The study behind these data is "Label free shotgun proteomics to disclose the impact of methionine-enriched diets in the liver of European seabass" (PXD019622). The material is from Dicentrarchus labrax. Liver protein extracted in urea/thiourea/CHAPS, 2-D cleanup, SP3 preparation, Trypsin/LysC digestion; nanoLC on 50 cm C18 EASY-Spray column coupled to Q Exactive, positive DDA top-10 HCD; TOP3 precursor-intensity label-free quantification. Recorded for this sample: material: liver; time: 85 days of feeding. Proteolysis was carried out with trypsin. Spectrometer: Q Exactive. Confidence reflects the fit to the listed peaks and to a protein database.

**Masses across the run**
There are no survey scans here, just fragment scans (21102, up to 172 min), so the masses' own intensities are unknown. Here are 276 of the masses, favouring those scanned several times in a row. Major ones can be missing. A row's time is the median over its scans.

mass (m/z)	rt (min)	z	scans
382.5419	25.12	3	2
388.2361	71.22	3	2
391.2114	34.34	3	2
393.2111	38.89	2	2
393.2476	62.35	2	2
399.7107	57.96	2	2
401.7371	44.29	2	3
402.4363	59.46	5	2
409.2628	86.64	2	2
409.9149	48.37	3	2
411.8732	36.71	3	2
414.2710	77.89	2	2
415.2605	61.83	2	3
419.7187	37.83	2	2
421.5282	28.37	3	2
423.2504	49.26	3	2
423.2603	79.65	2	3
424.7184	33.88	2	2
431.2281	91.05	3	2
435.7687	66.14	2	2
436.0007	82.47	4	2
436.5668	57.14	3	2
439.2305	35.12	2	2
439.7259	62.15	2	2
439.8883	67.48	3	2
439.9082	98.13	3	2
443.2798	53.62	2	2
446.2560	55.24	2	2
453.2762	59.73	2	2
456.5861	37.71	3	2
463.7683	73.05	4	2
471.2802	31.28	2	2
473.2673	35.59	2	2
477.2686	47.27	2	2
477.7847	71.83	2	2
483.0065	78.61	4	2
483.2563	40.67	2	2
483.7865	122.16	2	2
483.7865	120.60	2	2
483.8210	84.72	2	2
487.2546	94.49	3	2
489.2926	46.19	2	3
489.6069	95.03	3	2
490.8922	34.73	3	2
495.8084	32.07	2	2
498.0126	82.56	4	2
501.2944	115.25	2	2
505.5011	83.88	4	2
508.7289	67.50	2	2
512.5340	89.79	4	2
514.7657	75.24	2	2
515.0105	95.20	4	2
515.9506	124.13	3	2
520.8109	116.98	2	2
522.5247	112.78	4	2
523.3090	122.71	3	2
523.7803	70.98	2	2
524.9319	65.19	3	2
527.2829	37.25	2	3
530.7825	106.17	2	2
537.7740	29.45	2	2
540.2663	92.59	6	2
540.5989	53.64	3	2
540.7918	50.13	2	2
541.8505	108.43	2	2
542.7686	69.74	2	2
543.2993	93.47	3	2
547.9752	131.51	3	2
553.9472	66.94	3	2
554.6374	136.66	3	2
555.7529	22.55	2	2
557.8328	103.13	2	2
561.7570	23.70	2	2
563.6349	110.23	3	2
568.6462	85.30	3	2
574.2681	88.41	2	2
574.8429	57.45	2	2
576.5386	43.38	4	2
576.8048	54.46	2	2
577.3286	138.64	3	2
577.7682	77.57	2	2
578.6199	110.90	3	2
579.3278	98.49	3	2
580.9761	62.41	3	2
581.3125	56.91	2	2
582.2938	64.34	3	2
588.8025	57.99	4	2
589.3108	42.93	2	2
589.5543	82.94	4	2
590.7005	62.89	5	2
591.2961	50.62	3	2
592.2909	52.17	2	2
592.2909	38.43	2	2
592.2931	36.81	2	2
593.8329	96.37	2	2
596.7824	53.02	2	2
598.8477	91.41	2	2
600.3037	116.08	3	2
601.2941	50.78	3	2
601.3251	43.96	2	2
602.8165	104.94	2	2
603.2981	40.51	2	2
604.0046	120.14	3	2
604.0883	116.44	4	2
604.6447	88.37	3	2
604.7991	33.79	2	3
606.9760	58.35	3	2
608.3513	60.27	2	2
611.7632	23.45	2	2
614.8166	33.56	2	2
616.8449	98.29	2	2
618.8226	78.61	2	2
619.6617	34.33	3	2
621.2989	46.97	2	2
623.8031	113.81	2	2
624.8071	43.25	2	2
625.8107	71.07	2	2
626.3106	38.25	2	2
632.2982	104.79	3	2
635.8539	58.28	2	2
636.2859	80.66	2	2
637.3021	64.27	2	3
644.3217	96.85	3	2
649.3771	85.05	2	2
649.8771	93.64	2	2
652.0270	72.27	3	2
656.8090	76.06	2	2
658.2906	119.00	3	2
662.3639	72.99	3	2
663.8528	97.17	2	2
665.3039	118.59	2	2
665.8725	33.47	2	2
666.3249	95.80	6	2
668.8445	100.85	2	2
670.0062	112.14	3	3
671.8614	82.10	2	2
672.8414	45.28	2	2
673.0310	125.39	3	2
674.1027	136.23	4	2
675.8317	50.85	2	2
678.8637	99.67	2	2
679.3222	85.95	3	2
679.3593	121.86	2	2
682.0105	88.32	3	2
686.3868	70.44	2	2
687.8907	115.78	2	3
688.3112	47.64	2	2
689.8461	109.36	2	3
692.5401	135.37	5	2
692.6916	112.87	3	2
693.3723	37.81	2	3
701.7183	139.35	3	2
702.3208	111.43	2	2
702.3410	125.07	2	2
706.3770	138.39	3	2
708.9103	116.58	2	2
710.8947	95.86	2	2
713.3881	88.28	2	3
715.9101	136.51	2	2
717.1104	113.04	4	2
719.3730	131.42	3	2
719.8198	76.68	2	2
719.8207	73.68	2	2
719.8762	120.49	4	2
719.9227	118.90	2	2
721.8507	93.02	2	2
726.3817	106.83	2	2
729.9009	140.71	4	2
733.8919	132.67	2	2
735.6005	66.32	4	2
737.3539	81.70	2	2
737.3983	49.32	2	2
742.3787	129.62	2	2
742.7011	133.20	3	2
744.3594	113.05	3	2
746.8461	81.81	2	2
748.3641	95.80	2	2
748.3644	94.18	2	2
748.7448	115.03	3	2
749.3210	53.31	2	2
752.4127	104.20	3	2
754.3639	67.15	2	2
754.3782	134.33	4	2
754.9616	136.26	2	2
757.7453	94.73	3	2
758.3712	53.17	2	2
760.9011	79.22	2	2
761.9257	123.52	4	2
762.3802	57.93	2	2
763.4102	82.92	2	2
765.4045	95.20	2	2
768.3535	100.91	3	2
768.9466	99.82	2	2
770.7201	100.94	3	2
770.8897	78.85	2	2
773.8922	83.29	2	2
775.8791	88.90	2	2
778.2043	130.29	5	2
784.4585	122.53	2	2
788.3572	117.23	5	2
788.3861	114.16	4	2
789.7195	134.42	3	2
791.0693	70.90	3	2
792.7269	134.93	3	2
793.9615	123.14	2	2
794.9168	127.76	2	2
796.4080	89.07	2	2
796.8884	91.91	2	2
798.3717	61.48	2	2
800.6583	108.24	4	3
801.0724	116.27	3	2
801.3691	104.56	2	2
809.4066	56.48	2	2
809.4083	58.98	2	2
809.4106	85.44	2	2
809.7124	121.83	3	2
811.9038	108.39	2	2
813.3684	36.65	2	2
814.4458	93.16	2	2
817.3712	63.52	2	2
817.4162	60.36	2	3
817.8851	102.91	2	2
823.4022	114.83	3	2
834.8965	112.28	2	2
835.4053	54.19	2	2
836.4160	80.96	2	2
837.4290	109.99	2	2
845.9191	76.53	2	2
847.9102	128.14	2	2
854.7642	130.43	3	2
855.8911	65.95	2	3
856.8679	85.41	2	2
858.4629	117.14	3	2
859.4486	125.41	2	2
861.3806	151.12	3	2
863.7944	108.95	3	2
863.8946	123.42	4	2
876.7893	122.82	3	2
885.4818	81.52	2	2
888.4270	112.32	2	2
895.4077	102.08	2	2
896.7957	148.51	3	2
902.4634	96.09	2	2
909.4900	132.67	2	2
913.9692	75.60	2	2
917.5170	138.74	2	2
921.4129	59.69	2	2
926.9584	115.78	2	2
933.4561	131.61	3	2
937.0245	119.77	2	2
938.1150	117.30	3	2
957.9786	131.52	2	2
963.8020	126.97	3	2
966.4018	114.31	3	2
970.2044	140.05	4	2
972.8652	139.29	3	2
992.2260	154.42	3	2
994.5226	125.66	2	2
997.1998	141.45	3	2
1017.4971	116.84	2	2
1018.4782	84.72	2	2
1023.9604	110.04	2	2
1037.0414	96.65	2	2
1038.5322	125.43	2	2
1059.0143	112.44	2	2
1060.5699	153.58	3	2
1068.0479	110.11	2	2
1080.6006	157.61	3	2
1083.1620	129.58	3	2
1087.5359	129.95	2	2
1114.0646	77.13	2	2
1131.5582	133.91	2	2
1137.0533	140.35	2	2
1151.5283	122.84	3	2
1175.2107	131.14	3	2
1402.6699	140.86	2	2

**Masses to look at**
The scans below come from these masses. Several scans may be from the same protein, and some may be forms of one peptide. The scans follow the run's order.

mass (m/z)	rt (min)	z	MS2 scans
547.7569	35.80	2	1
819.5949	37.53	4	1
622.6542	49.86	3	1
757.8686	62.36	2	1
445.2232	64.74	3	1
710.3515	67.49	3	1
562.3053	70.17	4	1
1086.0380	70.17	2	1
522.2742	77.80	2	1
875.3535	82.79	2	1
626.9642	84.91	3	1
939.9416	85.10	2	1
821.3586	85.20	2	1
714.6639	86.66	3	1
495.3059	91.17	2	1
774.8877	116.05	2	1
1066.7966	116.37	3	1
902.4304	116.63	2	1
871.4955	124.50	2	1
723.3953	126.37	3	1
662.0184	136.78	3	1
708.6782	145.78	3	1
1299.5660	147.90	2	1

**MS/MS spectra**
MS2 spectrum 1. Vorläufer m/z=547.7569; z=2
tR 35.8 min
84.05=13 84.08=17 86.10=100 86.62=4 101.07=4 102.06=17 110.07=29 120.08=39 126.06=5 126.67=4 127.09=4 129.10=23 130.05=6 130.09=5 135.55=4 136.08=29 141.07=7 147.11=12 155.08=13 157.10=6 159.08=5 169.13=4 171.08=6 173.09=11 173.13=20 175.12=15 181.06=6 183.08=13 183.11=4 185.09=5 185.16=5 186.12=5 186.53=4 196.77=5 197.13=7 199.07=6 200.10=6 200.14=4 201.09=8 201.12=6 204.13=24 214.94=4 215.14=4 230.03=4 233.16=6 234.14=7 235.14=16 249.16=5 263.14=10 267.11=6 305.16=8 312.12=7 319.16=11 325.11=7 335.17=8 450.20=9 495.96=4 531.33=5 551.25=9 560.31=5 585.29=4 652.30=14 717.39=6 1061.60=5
Assignment: EAEITTMDGK (prob. 99%)
Fragment annotation:
y1 147.11
y2 204.13
y3 319.16
y4 450.20
y5 551.25
y6 652.30
b2 201.09
y1-H2O 129.10
y1-NH3 130.09
y2-H2O 186.12
b2-H2O 183.08
b3-H2O 312.12
a1 102.06
a2 173.09
immonium E-H2O 84.05
immonium K-NH3 84.08
immonium L/I 86.10

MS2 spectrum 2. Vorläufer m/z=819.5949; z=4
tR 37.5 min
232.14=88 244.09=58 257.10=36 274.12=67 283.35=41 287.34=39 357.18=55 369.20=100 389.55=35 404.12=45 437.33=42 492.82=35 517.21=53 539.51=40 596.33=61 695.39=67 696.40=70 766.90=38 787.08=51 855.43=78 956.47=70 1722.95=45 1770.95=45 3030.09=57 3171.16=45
Assignment: LC[+57.0215]QDINEC[+57.0215]ETGEHQC[+57.0215]TDTQTC[+57.0215]VNIHGR (prob. 90%)
Fragment annotation:
y2 232.14
y3 369.20
y5 596.33
y6 695.39
y7 855.43
y8 956.47
b2 274.12
b4 517.21
int. QD 244.09
int. QDI 357.18
int. C[+57.0215]QD 404.12

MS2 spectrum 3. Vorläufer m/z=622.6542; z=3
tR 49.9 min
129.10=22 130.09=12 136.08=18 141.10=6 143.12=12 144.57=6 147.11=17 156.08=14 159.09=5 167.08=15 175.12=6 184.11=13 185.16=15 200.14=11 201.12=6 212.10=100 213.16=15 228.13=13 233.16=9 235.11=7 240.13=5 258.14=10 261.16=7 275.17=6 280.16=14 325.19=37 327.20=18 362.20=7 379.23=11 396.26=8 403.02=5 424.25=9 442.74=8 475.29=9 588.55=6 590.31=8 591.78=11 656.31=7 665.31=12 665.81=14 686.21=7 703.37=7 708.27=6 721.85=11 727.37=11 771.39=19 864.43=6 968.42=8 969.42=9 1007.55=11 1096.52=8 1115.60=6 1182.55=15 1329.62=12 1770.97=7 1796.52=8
Assignment: PNIVLFSGSSHHDLSQK (prob. 99%)
Fragment annotation:
y1 147.11
y2 275.17
y3 362.20
y4 475.29
y5 590.31
y6 727.37
y7 864.43
y11 1182.55
y11(2+) 591.78
y12 1329.62
y12(2+) 665.31
y13(2+) 721.85
y14(2+) 771.39
b2 212.10
b3 325.19
b4 424.25
y1-H2O 129.10
y1-NH3 130.09
y2-NH3 258.14
y12-H2O(2+) 656.31
a2 184.11
a4 396.26
int. IV-CO 185.16
int. NI-CO 200.14
int. LS 201.12
int. IV 213.16
int. NI 228.13
int. LF-CO 233.16
int. FS 235.11
int. LF 261.16
int. NIV 327.20
y12(2+) M+1 665.81

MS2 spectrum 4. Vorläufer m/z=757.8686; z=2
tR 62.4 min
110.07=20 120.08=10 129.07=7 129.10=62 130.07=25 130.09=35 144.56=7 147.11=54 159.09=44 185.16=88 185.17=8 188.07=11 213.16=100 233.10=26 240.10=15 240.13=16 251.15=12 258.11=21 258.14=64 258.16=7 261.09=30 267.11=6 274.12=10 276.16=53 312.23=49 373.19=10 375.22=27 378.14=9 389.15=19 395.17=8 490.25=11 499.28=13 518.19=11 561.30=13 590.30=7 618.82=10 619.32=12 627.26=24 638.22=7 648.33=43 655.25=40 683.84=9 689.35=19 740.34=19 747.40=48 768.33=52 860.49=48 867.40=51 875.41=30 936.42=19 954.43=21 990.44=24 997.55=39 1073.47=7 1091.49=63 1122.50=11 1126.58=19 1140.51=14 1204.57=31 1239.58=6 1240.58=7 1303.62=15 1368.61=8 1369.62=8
Assignment: MEQEHLVSWVEK (prob. 99%)
Fragment annotation:
y1 147.11
y2 276.16
y3 375.22
y4 561.30
y5 648.33
y6 747.40
y7 860.49
y8 997.55
y8(2+) 499.28
y9 1126.58
b2 261.09
b3 389.15
b4 518.19
b5 655.25
b6 768.33
b7 867.40
b8 954.43
b9 1140.51
b10 1239.58
y1-H2O 129.10
y1-NH3 130.09
y2-H2O 258.14
y10-H2O(2+) 618.82
b5-NH3 638.22
b8-H2O 936.42
b9-H2O 1122.50
a2 233.10
a5 627.26
a6 740.34
int. LV-CO 185.16
int. LV 213.16
int. EQ-H2O 240.10
int. HL 251.15
int. EQ 258.11
int. EH 267.11
int. SW 274.12
int. VSW 373.19
int. QEH 395.17
immonium H 110.07
immonium W 159.09
y10-H2O(2+) M+1 619.32
b10 M+1 1240.58

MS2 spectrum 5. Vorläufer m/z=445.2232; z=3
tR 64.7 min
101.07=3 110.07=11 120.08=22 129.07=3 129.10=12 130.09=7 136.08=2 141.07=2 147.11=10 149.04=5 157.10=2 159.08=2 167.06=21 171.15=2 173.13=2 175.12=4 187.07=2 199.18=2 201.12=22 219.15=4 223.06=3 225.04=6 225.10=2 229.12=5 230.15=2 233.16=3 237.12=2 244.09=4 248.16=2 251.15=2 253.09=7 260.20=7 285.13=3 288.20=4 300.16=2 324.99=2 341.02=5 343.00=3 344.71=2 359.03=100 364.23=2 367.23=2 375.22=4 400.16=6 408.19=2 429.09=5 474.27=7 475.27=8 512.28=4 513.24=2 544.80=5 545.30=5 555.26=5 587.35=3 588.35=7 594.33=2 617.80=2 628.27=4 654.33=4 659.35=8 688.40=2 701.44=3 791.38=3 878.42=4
Assignment: VGADLSHVFC[+57.0215]TK (prob. 99%)
Fragment annotation:
y1 147.11
y2 248.16
y3 408.19
y4 555.26
y5 654.33
y6 791.38
y7 878.42
y11(2+) 617.80
b2 157.10
y1-NH3 130.09
y2-H2O 230.15
a2 129.10
int. GAD 244.09
int. ADL 300.16
immonium H 110.07
immonium F 120.08

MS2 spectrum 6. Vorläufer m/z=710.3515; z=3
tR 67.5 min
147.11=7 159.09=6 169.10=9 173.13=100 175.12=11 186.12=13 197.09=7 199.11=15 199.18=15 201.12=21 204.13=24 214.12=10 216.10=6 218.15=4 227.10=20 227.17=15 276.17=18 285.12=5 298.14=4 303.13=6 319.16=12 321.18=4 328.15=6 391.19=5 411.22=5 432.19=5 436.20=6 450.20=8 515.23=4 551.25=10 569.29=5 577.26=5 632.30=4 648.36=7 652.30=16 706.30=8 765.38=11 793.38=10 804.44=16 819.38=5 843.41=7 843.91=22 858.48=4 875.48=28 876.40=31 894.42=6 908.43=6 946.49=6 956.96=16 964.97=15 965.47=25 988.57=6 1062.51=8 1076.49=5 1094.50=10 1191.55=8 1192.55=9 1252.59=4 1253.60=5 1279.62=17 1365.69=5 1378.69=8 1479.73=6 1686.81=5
Compared with scan 1, this peptide measures about 1034.53 Da heavier. Shared peaks include that scan's y1, y2, y3, y4, y5 and y6.
Assignment: TVTNSFTVGKEAEITTMDGK (prob. 99%)
Fragment annotation:
y1 147.11
y2 204.13
y3 319.16
y4 450.20
y5 551.25
y6 652.30
y7 765.38
y8 894.42
y9 965.47
y10 1094.50
y12 1279.62
y13 1378.69
y14 1479.73
y18(2+) 964.97
b2 201.12
y2-H2O 186.12
y4-H2O 432.19
y8-H2O 876.40
y10-H2O 1076.49
b6-H2O 632.30
a2 173.13
int. TN 216.10
int. TNS-H2O 285.12
int. TNS 303.13

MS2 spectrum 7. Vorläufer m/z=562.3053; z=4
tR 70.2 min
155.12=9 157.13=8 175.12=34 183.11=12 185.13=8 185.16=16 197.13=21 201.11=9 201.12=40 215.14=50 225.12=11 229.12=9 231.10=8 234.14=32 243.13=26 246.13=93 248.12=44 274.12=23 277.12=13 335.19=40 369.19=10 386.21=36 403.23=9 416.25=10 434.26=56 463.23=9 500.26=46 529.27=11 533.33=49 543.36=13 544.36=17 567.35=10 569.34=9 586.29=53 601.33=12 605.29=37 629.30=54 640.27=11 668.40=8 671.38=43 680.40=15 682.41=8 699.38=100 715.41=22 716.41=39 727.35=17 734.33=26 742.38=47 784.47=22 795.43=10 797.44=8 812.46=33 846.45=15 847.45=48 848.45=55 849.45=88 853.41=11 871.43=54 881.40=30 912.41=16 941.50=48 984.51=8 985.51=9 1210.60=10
Assignment: DIKPITEIKQNGNDFVVTSK (prob. 99%)
Fragment annotation:
y2 234.14
y3 335.19
y4 434.26
y5 533.33
y6 680.40
y7 795.43
b2 229.12
b5 567.35
b6 668.40
b7 797.44
y4-H2O 416.25
a2 201.12
Probable co-eluting peptide: ELFESDLDR (2+), giving y1 175.12, b2 243.13, y3 403.23, y5 605.29, y6 734.33, y7 881.40

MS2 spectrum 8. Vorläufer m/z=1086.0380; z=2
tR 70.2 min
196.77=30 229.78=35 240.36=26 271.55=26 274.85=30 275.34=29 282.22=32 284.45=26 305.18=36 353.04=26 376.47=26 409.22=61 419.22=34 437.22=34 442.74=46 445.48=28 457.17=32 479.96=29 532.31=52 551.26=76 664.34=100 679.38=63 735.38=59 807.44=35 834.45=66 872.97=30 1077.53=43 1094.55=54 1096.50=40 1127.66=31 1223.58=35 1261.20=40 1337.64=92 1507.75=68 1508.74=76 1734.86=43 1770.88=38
Assignment: LGEHNIAVNEGTEQFINSAK (prob. 99%)
Fragment annotation:
y3 305.18
y4 419.22
y5 532.31
y6 679.38
y7 807.44
y10 1094.55
y11 1223.58
y12 1337.64
y14 1507.75
y16 1734.86
b4 437.22
b5 551.26
b6 664.34
b7 735.38
b8 834.45
b10 1077.53
a4 409.22
y14 M+1 1508.74

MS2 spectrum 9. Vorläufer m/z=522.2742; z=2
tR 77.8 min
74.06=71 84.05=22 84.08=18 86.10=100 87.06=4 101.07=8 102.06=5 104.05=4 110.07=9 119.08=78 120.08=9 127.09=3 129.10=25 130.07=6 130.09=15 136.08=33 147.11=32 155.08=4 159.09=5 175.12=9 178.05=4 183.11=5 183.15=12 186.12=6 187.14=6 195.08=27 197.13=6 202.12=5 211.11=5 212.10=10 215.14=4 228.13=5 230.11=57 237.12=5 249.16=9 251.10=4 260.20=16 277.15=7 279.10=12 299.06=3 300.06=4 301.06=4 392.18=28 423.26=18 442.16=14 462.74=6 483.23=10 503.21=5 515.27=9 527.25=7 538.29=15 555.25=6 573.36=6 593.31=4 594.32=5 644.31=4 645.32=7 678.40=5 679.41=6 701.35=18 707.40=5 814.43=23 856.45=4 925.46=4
Assignment: TQLYDYLK (prob. 99%)
Fragment annotation:
y1 147.11
y2 260.20
y3 423.26
y4 538.29
y5 701.35
y6 814.43
b2 230.11
y1-H2O 129.10
y1-NH3 130.09
y7-NH3 925.46
y7-H2O(2+) 462.74
b2-H2O 212.10
a1 74.06
a2 202.12
int. LY-CO 249.16
int. YD-CO 251.10
int. LY 277.15
int. YD 279.10
int. LYD 392.18
int. YDY 442.16
int. LYDY 555.25
immonium Q-NH3 84.05
immonium K-NH3 84.08
immonium L/I 86.10
immonium Q 101.07
immonium Y 136.08

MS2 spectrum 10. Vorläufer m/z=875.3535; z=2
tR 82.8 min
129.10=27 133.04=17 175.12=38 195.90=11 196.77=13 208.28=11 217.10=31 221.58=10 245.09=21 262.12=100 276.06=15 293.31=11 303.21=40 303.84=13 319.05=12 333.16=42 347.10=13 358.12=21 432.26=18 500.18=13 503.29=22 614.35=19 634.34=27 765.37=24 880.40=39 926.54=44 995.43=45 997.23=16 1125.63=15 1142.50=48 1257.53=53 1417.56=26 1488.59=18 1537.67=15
Assignment: FNAC[+57.0215]DFDDMMAEKR (prob. 99%)
Fragment annotation:
y1 175.12
y2 303.21
y3 432.26
y4 503.29
y5 634.34
y6 765.37
y7 880.40
y8 995.43
y9 1142.50
y10 1257.53
y11 1417.56
y12 1488.59
b2 262.12
b3 333.16
b2-NH3 245.09
int. C[+57.0215]D 276.06
int. AC[+57.0215]D 347.10
immonium C(cam) 133.04

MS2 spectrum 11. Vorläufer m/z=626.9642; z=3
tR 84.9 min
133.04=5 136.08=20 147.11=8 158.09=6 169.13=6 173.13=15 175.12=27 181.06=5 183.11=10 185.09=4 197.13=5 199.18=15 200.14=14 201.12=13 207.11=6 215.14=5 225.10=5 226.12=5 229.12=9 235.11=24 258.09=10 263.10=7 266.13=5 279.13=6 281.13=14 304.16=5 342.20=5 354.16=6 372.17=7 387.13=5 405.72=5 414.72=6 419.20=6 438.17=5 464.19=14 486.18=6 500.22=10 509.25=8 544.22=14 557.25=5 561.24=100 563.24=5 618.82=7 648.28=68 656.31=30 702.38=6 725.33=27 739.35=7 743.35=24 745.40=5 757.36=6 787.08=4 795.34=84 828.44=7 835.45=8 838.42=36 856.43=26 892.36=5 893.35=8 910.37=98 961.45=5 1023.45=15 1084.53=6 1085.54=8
Assignment: FSHQGVSLIDFSPC[+57.0215]ER (prob. 99%)
Fragment annotation:
y1 175.12
y2 304.16
y3 464.19
y4 561.24
y4(2+) 281.13
y5 648.28
y6 795.34
y7 910.37
y8 1023.45
b2 235.11
b3 372.17
b4 500.22
b5 557.25
b6 656.31
b7 743.35
b8 856.43
y1-NH3 158.09
y4-NH3 544.22
y7-H2O 892.36
b3-H2O 354.16
b7-H2O 725.33
b8-H2O 838.42
a2 207.11
a8 828.44
int. SL-CO 173.13
int. SL-H2O 183.11
int. SP 185.09
int. SL 201.12
int. SH 225.10
int. ID 229.12
int. PC[+57.0215] 258.09
int. DF 263.10
int. HQ 266.13
int. LID 342.20
int. PC[+57.0215]E 387.13
immonium C(cam) 133.04

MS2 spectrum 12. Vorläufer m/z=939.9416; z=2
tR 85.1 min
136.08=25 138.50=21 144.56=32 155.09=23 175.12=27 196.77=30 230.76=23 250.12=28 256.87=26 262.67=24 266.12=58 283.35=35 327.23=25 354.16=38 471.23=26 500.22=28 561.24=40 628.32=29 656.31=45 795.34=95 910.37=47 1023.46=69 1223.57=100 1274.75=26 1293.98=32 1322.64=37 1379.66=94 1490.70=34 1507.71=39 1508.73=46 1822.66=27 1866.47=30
Same neutral mass as scan 11, in a different charge state and at about the same time. Recurring here: that scan's b4, b6, y1, y4, y6, y7 and y8.
Assignment: FSHQGVSLIDFSPC[+57.0215]ER (prob. 99%)
Fragment annotation:
y1 175.12
y4 561.24
y6 795.34
y7 910.37
y8 1023.46
y10 1223.57
y11 1322.64
y12 1379.66
y13 1507.71
b4 500.22
b6 656.31
y13-NH3 1490.70
b3-H2O 354.16
a6 628.32
int. HQ 266.12
y13 M+1 1508.73

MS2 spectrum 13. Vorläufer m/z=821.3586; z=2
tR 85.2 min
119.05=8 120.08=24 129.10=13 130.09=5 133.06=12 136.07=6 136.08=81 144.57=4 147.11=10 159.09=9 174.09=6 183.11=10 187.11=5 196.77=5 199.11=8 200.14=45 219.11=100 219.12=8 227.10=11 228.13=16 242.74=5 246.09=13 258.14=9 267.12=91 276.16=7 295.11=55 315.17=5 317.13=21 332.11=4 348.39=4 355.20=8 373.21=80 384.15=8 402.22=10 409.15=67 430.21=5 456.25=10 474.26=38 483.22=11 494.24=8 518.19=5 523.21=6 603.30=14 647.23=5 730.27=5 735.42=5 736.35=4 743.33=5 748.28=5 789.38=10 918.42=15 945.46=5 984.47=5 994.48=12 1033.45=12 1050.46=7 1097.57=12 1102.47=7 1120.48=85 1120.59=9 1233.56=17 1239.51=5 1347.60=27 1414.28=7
Assignment: YMNISDEWETPEK (prob. 99%)
Fragment annotation:
y1 147.11
y2 276.16
y3 373.21
y4 474.26
y5 603.30
y6 789.38
y7 918.42
y8 1033.45
y9 1120.48
y10 1233.56
y11 1347.60
b2 295.11
b3 409.15
y1-H2O 129.10
y1-NH3 130.09
y2-H2O 258.14
y3-H2O 355.20
y4-H2O 456.25
y9-H2O 1102.47
a2 267.12
int. TP 199.11
int. NI-CO 200.14
int. PE 227.10
int. NI 228.13
int. MN 246.09
int. NIS 315.17
int. SDE 332.11
int. SDEW 518.19
immonium Y 136.08
immonium W 159.09

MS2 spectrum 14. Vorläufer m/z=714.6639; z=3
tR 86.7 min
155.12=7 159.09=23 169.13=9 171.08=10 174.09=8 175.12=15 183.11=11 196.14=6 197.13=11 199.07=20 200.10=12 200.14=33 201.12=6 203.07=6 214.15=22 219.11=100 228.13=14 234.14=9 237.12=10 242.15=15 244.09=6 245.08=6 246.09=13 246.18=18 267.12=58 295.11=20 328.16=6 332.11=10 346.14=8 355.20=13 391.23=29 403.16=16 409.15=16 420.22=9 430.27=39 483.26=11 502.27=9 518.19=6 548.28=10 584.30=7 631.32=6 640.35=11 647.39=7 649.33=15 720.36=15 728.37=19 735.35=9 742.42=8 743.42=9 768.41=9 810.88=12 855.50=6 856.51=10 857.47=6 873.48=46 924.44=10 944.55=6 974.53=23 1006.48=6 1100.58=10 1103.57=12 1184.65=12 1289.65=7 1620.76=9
Relative to scan 13, the neutral mass is about 500.27 Da heavier. Shared peaks include scan 13's b2 and b3. Moved by the same mass: that scan's y1 to 647.39 (y5 here), y3 to 873.48 (y7 here), y4 to 974.53 (y8 here), y5 to 1103.57 (y9 here), y6 to 1289.65 (y10 here).
Assignment: YMNISDEWETPEKQPFK (prob. 99%)
Fragment annotation:
y3 391.23
y5 647.39
y7 873.48
y8 974.53
y9 1103.57
y10 1289.65
y13 1620.76
y13(2+) 810.88
y15(2+) 924.44
b2 295.11
b3 409.15
y4-NH3 502.27
a2 267.12
int. SDE 332.11
int. PEK 355.20
int. PEKQ 483.26
int. SDEW 518.19
immonium W 159.09

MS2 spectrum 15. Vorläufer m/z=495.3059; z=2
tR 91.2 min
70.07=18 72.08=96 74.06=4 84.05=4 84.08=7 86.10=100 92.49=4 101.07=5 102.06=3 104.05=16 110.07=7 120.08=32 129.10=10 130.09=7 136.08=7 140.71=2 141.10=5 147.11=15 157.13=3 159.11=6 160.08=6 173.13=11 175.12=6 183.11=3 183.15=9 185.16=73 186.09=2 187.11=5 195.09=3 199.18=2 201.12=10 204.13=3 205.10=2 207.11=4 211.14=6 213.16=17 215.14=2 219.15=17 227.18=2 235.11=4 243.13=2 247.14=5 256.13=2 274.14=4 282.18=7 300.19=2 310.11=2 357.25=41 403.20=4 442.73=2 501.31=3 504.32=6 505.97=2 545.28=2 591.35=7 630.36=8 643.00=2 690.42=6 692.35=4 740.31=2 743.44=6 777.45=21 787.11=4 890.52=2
Assignment: LVSVMLSIK (prob. 45%)
Fragment annotation:
y1 147.11
y5 591.35
y6 690.42
y7 777.45
b2 213.16
b3 300.19
y1-H2O 129.10
y1-NH3 130.09
b3-H2O 282.18
a2 185.16
int. VS-CO 159.11
int. LS-CO 173.13
int. LS-H2O 183.11
int. VS 187.11
int. LS 201.12
immonium V 72.08
immonium K-NH3 84.08
immonium L/I 86.10
immonium M 104.05

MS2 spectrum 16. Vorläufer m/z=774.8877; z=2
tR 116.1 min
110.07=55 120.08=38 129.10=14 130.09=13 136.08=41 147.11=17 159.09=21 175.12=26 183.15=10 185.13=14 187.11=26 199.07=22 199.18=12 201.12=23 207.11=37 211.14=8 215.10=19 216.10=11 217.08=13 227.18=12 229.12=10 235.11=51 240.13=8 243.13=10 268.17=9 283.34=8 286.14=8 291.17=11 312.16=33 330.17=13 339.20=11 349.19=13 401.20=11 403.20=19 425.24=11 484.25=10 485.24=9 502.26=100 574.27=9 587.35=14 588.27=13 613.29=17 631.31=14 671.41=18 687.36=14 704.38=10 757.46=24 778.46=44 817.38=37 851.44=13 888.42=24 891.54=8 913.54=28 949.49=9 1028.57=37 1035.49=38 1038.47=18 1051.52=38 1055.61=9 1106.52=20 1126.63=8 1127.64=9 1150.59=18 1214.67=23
Assignment: ESIIAFAWEPNGSK (prob. 99%)
Fragment annotation:
y1 147.11
y3 291.17
y5 502.26
y6 631.31
y7 817.38
y8 888.42
y9 1035.49
y10 1106.52
b2 217.08
b3 330.17
y1-H2O 129.10
y1-NH3 130.09
y5-H2O 484.25
y5-NH3 485.24
y6-H2O 613.29
b2-H2O 199.07
b3-H2O 312.16
b4-H2O 425.24
immonium F 120.08
immonium W 159.09
Probable co-eluting peptide: LDNC[+57.0215]HSTPLHVAEFMLDVAR (3+), giving y1 175.12, b2 229.12, y6 704.38, y7 851.44, b9 1038.47, y9 1051.52, y10 1150.59

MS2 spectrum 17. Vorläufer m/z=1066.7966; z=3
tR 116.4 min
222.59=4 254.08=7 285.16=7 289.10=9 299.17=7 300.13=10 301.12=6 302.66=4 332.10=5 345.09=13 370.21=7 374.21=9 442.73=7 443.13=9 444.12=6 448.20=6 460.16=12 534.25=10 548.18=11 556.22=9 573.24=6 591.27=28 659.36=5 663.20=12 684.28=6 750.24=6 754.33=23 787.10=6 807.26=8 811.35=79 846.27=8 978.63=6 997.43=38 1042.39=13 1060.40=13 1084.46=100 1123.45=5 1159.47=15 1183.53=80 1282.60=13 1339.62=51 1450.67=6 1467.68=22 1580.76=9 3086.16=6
Assignment: DSC[+57.0215]QGDSGGPVVC[+57.0215]NGQLQGVVSWGYGC[+57.0215]AQR (prob. 99%)
Fragment annotation:
y3 374.21
y4 534.25
y5 591.27
y6 754.33
y7 811.35
y8 997.43
y9 1084.46
y10 1183.53
y11 1282.60
y12 1339.62
y13 1467.68
y14 1580.76
b5 548.18
b6 663.20
b7 750.24
b8 807.26
b11 1060.40
b12 1159.47
y13-NH3 1450.67
b3-H2O 345.09
b9-H2O 846.27
b11-H2O 1042.39
int. QGV 285.16
int. C[+57.0215]Q 289.10
int. GQL 299.17
int. NGQ 300.13
int. QGD 301.12
int. C[+57.0215]NG 332.10
int. QLQ 370.21
int. C[+57.0215]NGQ 460.16

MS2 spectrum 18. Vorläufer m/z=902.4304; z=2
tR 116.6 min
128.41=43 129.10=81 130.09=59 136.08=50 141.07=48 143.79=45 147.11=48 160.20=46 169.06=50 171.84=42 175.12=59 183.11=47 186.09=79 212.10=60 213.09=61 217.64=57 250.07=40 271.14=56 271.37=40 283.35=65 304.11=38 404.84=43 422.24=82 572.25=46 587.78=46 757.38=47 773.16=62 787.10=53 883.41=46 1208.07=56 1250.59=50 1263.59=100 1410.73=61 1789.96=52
Assignment: AAQGNVTEEFSTFFQK (prob. 90%)
Fragment annotation:
y1 147.11
y3 422.24
y6 757.38
y10 1263.59
b3 271.14
y1-H2O 129.10
y1-NH3 130.09

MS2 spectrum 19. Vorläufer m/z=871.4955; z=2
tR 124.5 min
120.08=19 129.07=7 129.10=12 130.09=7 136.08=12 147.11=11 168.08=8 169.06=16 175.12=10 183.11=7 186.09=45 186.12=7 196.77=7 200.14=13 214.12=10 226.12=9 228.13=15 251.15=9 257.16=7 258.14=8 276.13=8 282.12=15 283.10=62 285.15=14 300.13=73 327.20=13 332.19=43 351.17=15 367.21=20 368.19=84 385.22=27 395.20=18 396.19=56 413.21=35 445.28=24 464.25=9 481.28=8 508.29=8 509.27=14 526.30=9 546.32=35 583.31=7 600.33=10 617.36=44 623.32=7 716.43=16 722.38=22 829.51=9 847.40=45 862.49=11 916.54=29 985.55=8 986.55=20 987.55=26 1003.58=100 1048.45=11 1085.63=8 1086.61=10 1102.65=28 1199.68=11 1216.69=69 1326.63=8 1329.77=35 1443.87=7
Assignment: not identified

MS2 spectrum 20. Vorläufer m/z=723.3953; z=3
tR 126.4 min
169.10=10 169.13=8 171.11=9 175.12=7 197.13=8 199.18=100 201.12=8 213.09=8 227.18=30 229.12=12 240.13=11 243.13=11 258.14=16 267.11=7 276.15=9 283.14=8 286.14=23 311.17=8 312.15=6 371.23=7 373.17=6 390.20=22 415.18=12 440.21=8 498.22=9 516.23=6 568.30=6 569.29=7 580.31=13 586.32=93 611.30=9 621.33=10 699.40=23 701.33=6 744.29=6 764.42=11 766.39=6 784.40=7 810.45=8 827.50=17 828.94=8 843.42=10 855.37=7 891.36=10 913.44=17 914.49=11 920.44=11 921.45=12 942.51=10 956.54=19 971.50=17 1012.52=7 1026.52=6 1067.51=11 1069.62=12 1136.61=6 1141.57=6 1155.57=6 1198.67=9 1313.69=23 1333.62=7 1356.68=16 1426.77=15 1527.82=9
Assignment: IIDGLETLDELEKLPVNEK (prob. 99%)
Fragment annotation:
y2 276.15
y3 390.20
y5 586.32
y6 699.40
y7 827.50
y8 956.54
y9 1069.62
y10 1198.67
y11 1313.69
y12 1426.77
y13 1527.82
y13(2+) 764.42
y14(2+) 828.94
y17(2+) 971.50
b2 227.18
y2-H2O 258.14
y3-NH3 373.17
y5-H2O 568.30
y5-NH3 569.29
a2 199.18
int. PV-CO 169.13
int. GL 171.11
int. PV 197.13
int. ID-CO 201.12
int. ID 229.12
int. LE 243.13
int. IDG 286.14
int. PVN 311.17
int. LEK 371.23
int. DGLE 415.18
int. PVNE 440.21

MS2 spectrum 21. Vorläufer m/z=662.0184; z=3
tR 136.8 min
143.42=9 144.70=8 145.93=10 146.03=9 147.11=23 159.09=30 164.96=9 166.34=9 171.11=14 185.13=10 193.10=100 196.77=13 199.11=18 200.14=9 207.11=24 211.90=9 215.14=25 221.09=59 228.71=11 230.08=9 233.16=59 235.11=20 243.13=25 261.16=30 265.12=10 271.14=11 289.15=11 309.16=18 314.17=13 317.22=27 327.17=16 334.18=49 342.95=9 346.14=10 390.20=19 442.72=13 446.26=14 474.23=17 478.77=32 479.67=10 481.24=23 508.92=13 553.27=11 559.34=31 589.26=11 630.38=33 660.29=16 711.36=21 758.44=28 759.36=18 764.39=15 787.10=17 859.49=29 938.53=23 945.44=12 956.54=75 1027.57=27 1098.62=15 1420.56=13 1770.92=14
Assignment: GYIFLEYAAPTQALEAVK (prob. 99%)
Fragment annotation:
y1 147.11
y3 317.22
y4 446.26
y5 559.34
y6 630.38
y7 758.44
y8 859.49
y9 956.54
y9(2+) 478.77
y10 1027.57
y11 1098.62
b2 221.09
b3 334.18
b4 481.24
y9-H2O 938.53
a2 193.10
int. AV 171.11
int. AL 185.13
int. PT 199.11
int. YA-CO 207.11
int. LE-CO 215.14
int. IF-CO 233.16
int. YA 235.11
int. LE 243.13
int. IF 261.16
int. PTQ-H2O 309.16
int. ALE 314.17
int. PTQ 327.17
int. FLE 390.20
int. FLEY 553.27

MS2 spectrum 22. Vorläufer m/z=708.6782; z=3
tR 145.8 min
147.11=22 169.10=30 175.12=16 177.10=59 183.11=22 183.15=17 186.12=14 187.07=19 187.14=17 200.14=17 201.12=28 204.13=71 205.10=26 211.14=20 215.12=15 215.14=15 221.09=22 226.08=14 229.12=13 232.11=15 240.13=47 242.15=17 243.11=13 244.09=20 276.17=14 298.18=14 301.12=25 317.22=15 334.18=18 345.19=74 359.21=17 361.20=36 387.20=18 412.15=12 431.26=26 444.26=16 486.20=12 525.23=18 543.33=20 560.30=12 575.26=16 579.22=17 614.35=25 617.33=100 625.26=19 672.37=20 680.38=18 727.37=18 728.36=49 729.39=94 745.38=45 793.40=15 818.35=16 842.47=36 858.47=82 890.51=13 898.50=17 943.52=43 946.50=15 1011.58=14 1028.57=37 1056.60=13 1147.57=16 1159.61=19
Assignment: GFENMPAAFMGILQGENIGK (prob. 99%)
Fragment annotation:
y1 147.11
y2 204.13
y3 317.22
y4 431.26
y5 560.30
y6 617.33
y7 745.38
y8 858.47
y10 1028.57
y11 1159.61
b2 205.10
b5 579.22
b8 818.35
y2-H2O 186.12
y7-H2O 727.37
y7-NH3 728.36
a2 177.10
int. PAA 240.13
int. GEN 301.12
int. PAAF 387.20
int. PAAFMG 575.26

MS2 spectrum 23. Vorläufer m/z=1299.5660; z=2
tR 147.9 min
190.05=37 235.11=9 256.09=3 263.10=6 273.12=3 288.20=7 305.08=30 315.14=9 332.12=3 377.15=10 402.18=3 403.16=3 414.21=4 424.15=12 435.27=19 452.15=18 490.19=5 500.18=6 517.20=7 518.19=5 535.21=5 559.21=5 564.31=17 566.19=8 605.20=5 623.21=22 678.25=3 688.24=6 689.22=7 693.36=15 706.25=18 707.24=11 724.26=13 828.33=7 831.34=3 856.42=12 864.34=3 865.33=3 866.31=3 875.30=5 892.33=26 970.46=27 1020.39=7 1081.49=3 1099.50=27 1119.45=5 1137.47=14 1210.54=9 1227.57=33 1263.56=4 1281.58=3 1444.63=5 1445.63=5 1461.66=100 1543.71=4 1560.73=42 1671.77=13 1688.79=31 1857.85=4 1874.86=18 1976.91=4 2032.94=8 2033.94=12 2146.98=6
Assignment: [+42.0106]-M[+15.9949]DFNGTWQVYAQENYEEFLR (prob. 99%)
Fragment annotation:
y2 288.20
y3 435.27
y4 564.31
y5 693.36
y6 856.42
y7 970.46
y8 1099.50
y9 1227.57
y11 1461.66
y12 1560.73
y13 1688.79
y14 1874.86
y16 2032.94
y17 2146.98
b1 190.05
b2 305.08
b3 452.15
b4 566.19
b5 623.21
b6 724.26
b9 1137.47
y8-H2O 1081.49
y9-NH3 1210.54
y10-NH3 1281.58
y11-NH3 1444.63
y12-NH3 1543.71
y13-NH3 1671.77
y14-NH3 1857.85
b5-CH4SO 559.21
b5-H2O 605.20
b6-H2O 706.25
b6-NH3 707.24
b7-H2O 892.33
b8-H2O 1020.39
b9-H2O 1119.45
a3 424.15
int. YA 235.11
int. DF 263.10
int. NGT 273.12
int. WQ 315.14
int. DFN 377.15
int. WQV 414.21
int. QENY 535.21
y11-NH3 M+1 1445.63
y16 M+1 2033.94

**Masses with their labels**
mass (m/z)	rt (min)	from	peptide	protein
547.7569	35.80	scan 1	EAEITTMDGK	Cytosolic fatty-acid binding proteins domain-containing protein (A0A8C4E9B1)
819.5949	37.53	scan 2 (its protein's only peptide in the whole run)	LC[+57.0215]QDINEC[+57.0215]ETGEHQC[+57.0215]TDTQTC[+57.0215]VNIHGR	efemp2a (rests on one peptide)
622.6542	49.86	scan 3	PNIVLFSGSSHHDLSQK	Ribose-phosphate pyrophosphokinase 2 (A0A8C4F0T9)
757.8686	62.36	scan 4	MEQEHLVSWVEK	atp5pb
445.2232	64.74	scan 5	VGADLSHVFC[+57.0215]TK	naxd
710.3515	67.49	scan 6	TVTNSFTVGKEAEITTMDGK	Cytosolic fatty-acid binding proteins domain-containing protein (A0A8C4E9B1)
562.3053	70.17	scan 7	DIKPITEIKQNGNDFVVTSK	Cytosolic fatty-acid binding proteins domain-containing protein (A0A8C4E9B1)
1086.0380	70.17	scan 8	LGEHNIAVNEGTEQFINSAK	trypsin (A0A8C4F9G2)
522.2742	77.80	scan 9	TQLYDYLK	nop58
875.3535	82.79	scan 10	FNAC[+57.0215]DFDDMMAEKR	rpl10
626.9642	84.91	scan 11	FSHQGVSLIDFSPC[+57.0215]ER	EIF3B
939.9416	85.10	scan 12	FSHQGVSLIDFSPC[+57.0215]ER	EIF3B
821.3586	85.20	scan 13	YMNISDEWETPEK	EIF3B
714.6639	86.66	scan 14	YMNISDEWETPEKQPFK	EIF3B
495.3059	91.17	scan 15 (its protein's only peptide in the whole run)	LVSVMLSIK (only a guess)	Ig-like domain-containing protein (A0A8C4H2T4), if the peptide is right (rests on one peptide)
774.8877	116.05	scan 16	ESIIAFAWEPNGSK	EIF3B
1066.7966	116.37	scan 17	DSC[+57.0215]QGDSGGPVVC[+57.0215]NGQLQGVVSWGYGC[+57.0215]AQR	trypsin (A0A8C4F9G2)
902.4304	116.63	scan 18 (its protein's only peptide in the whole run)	AAQGNVTEEFSTFFQK	letm1 (rests on one peptide)
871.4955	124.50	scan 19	unknown	-
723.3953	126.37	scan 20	IIDGLETLDELEKLPVNEK	Peptidyl-prolyl cis-trans isomerase (A0A8C4EVG6)
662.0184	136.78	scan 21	GYIFLEYAAPTQALEAVK	EIF3B
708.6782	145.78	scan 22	GFENMPAAFMGILQGENIGK	Prostaglandin reductase 1 (A0A8C4EBN5)
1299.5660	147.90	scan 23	[+42.0106]-M[+15.9949]DFNGTWQVYAQENYEEFLR	Cytosolic fatty-acid binding proteins domain-containing protein (A0A8C4E9B1)

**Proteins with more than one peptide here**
- Scans 1, 6, 7 and 23: 4 peptides of Cytosolic fatty-acid binding proteins domain-containing protein (A0A8C4E9B1). These scans cover residues 35-54, 68-87 and 92-111 of its 189 residues.
- Scans 8 and 17: 2 peptides of trypsin (LOC127366573, A0A8C4F9G2). These scans cover residues 74-93 and 195-224 of its 247 residues.
- Scans 11, 12, 13, 14, 16 and 21: 5 peptides of Eukaryotic translation initiation factor 3 subunit B (EIF3B, A0A8C4FBR0). These scans cover residues 98-115, 139-155, 238-253 and 430-443 of its 680 residues.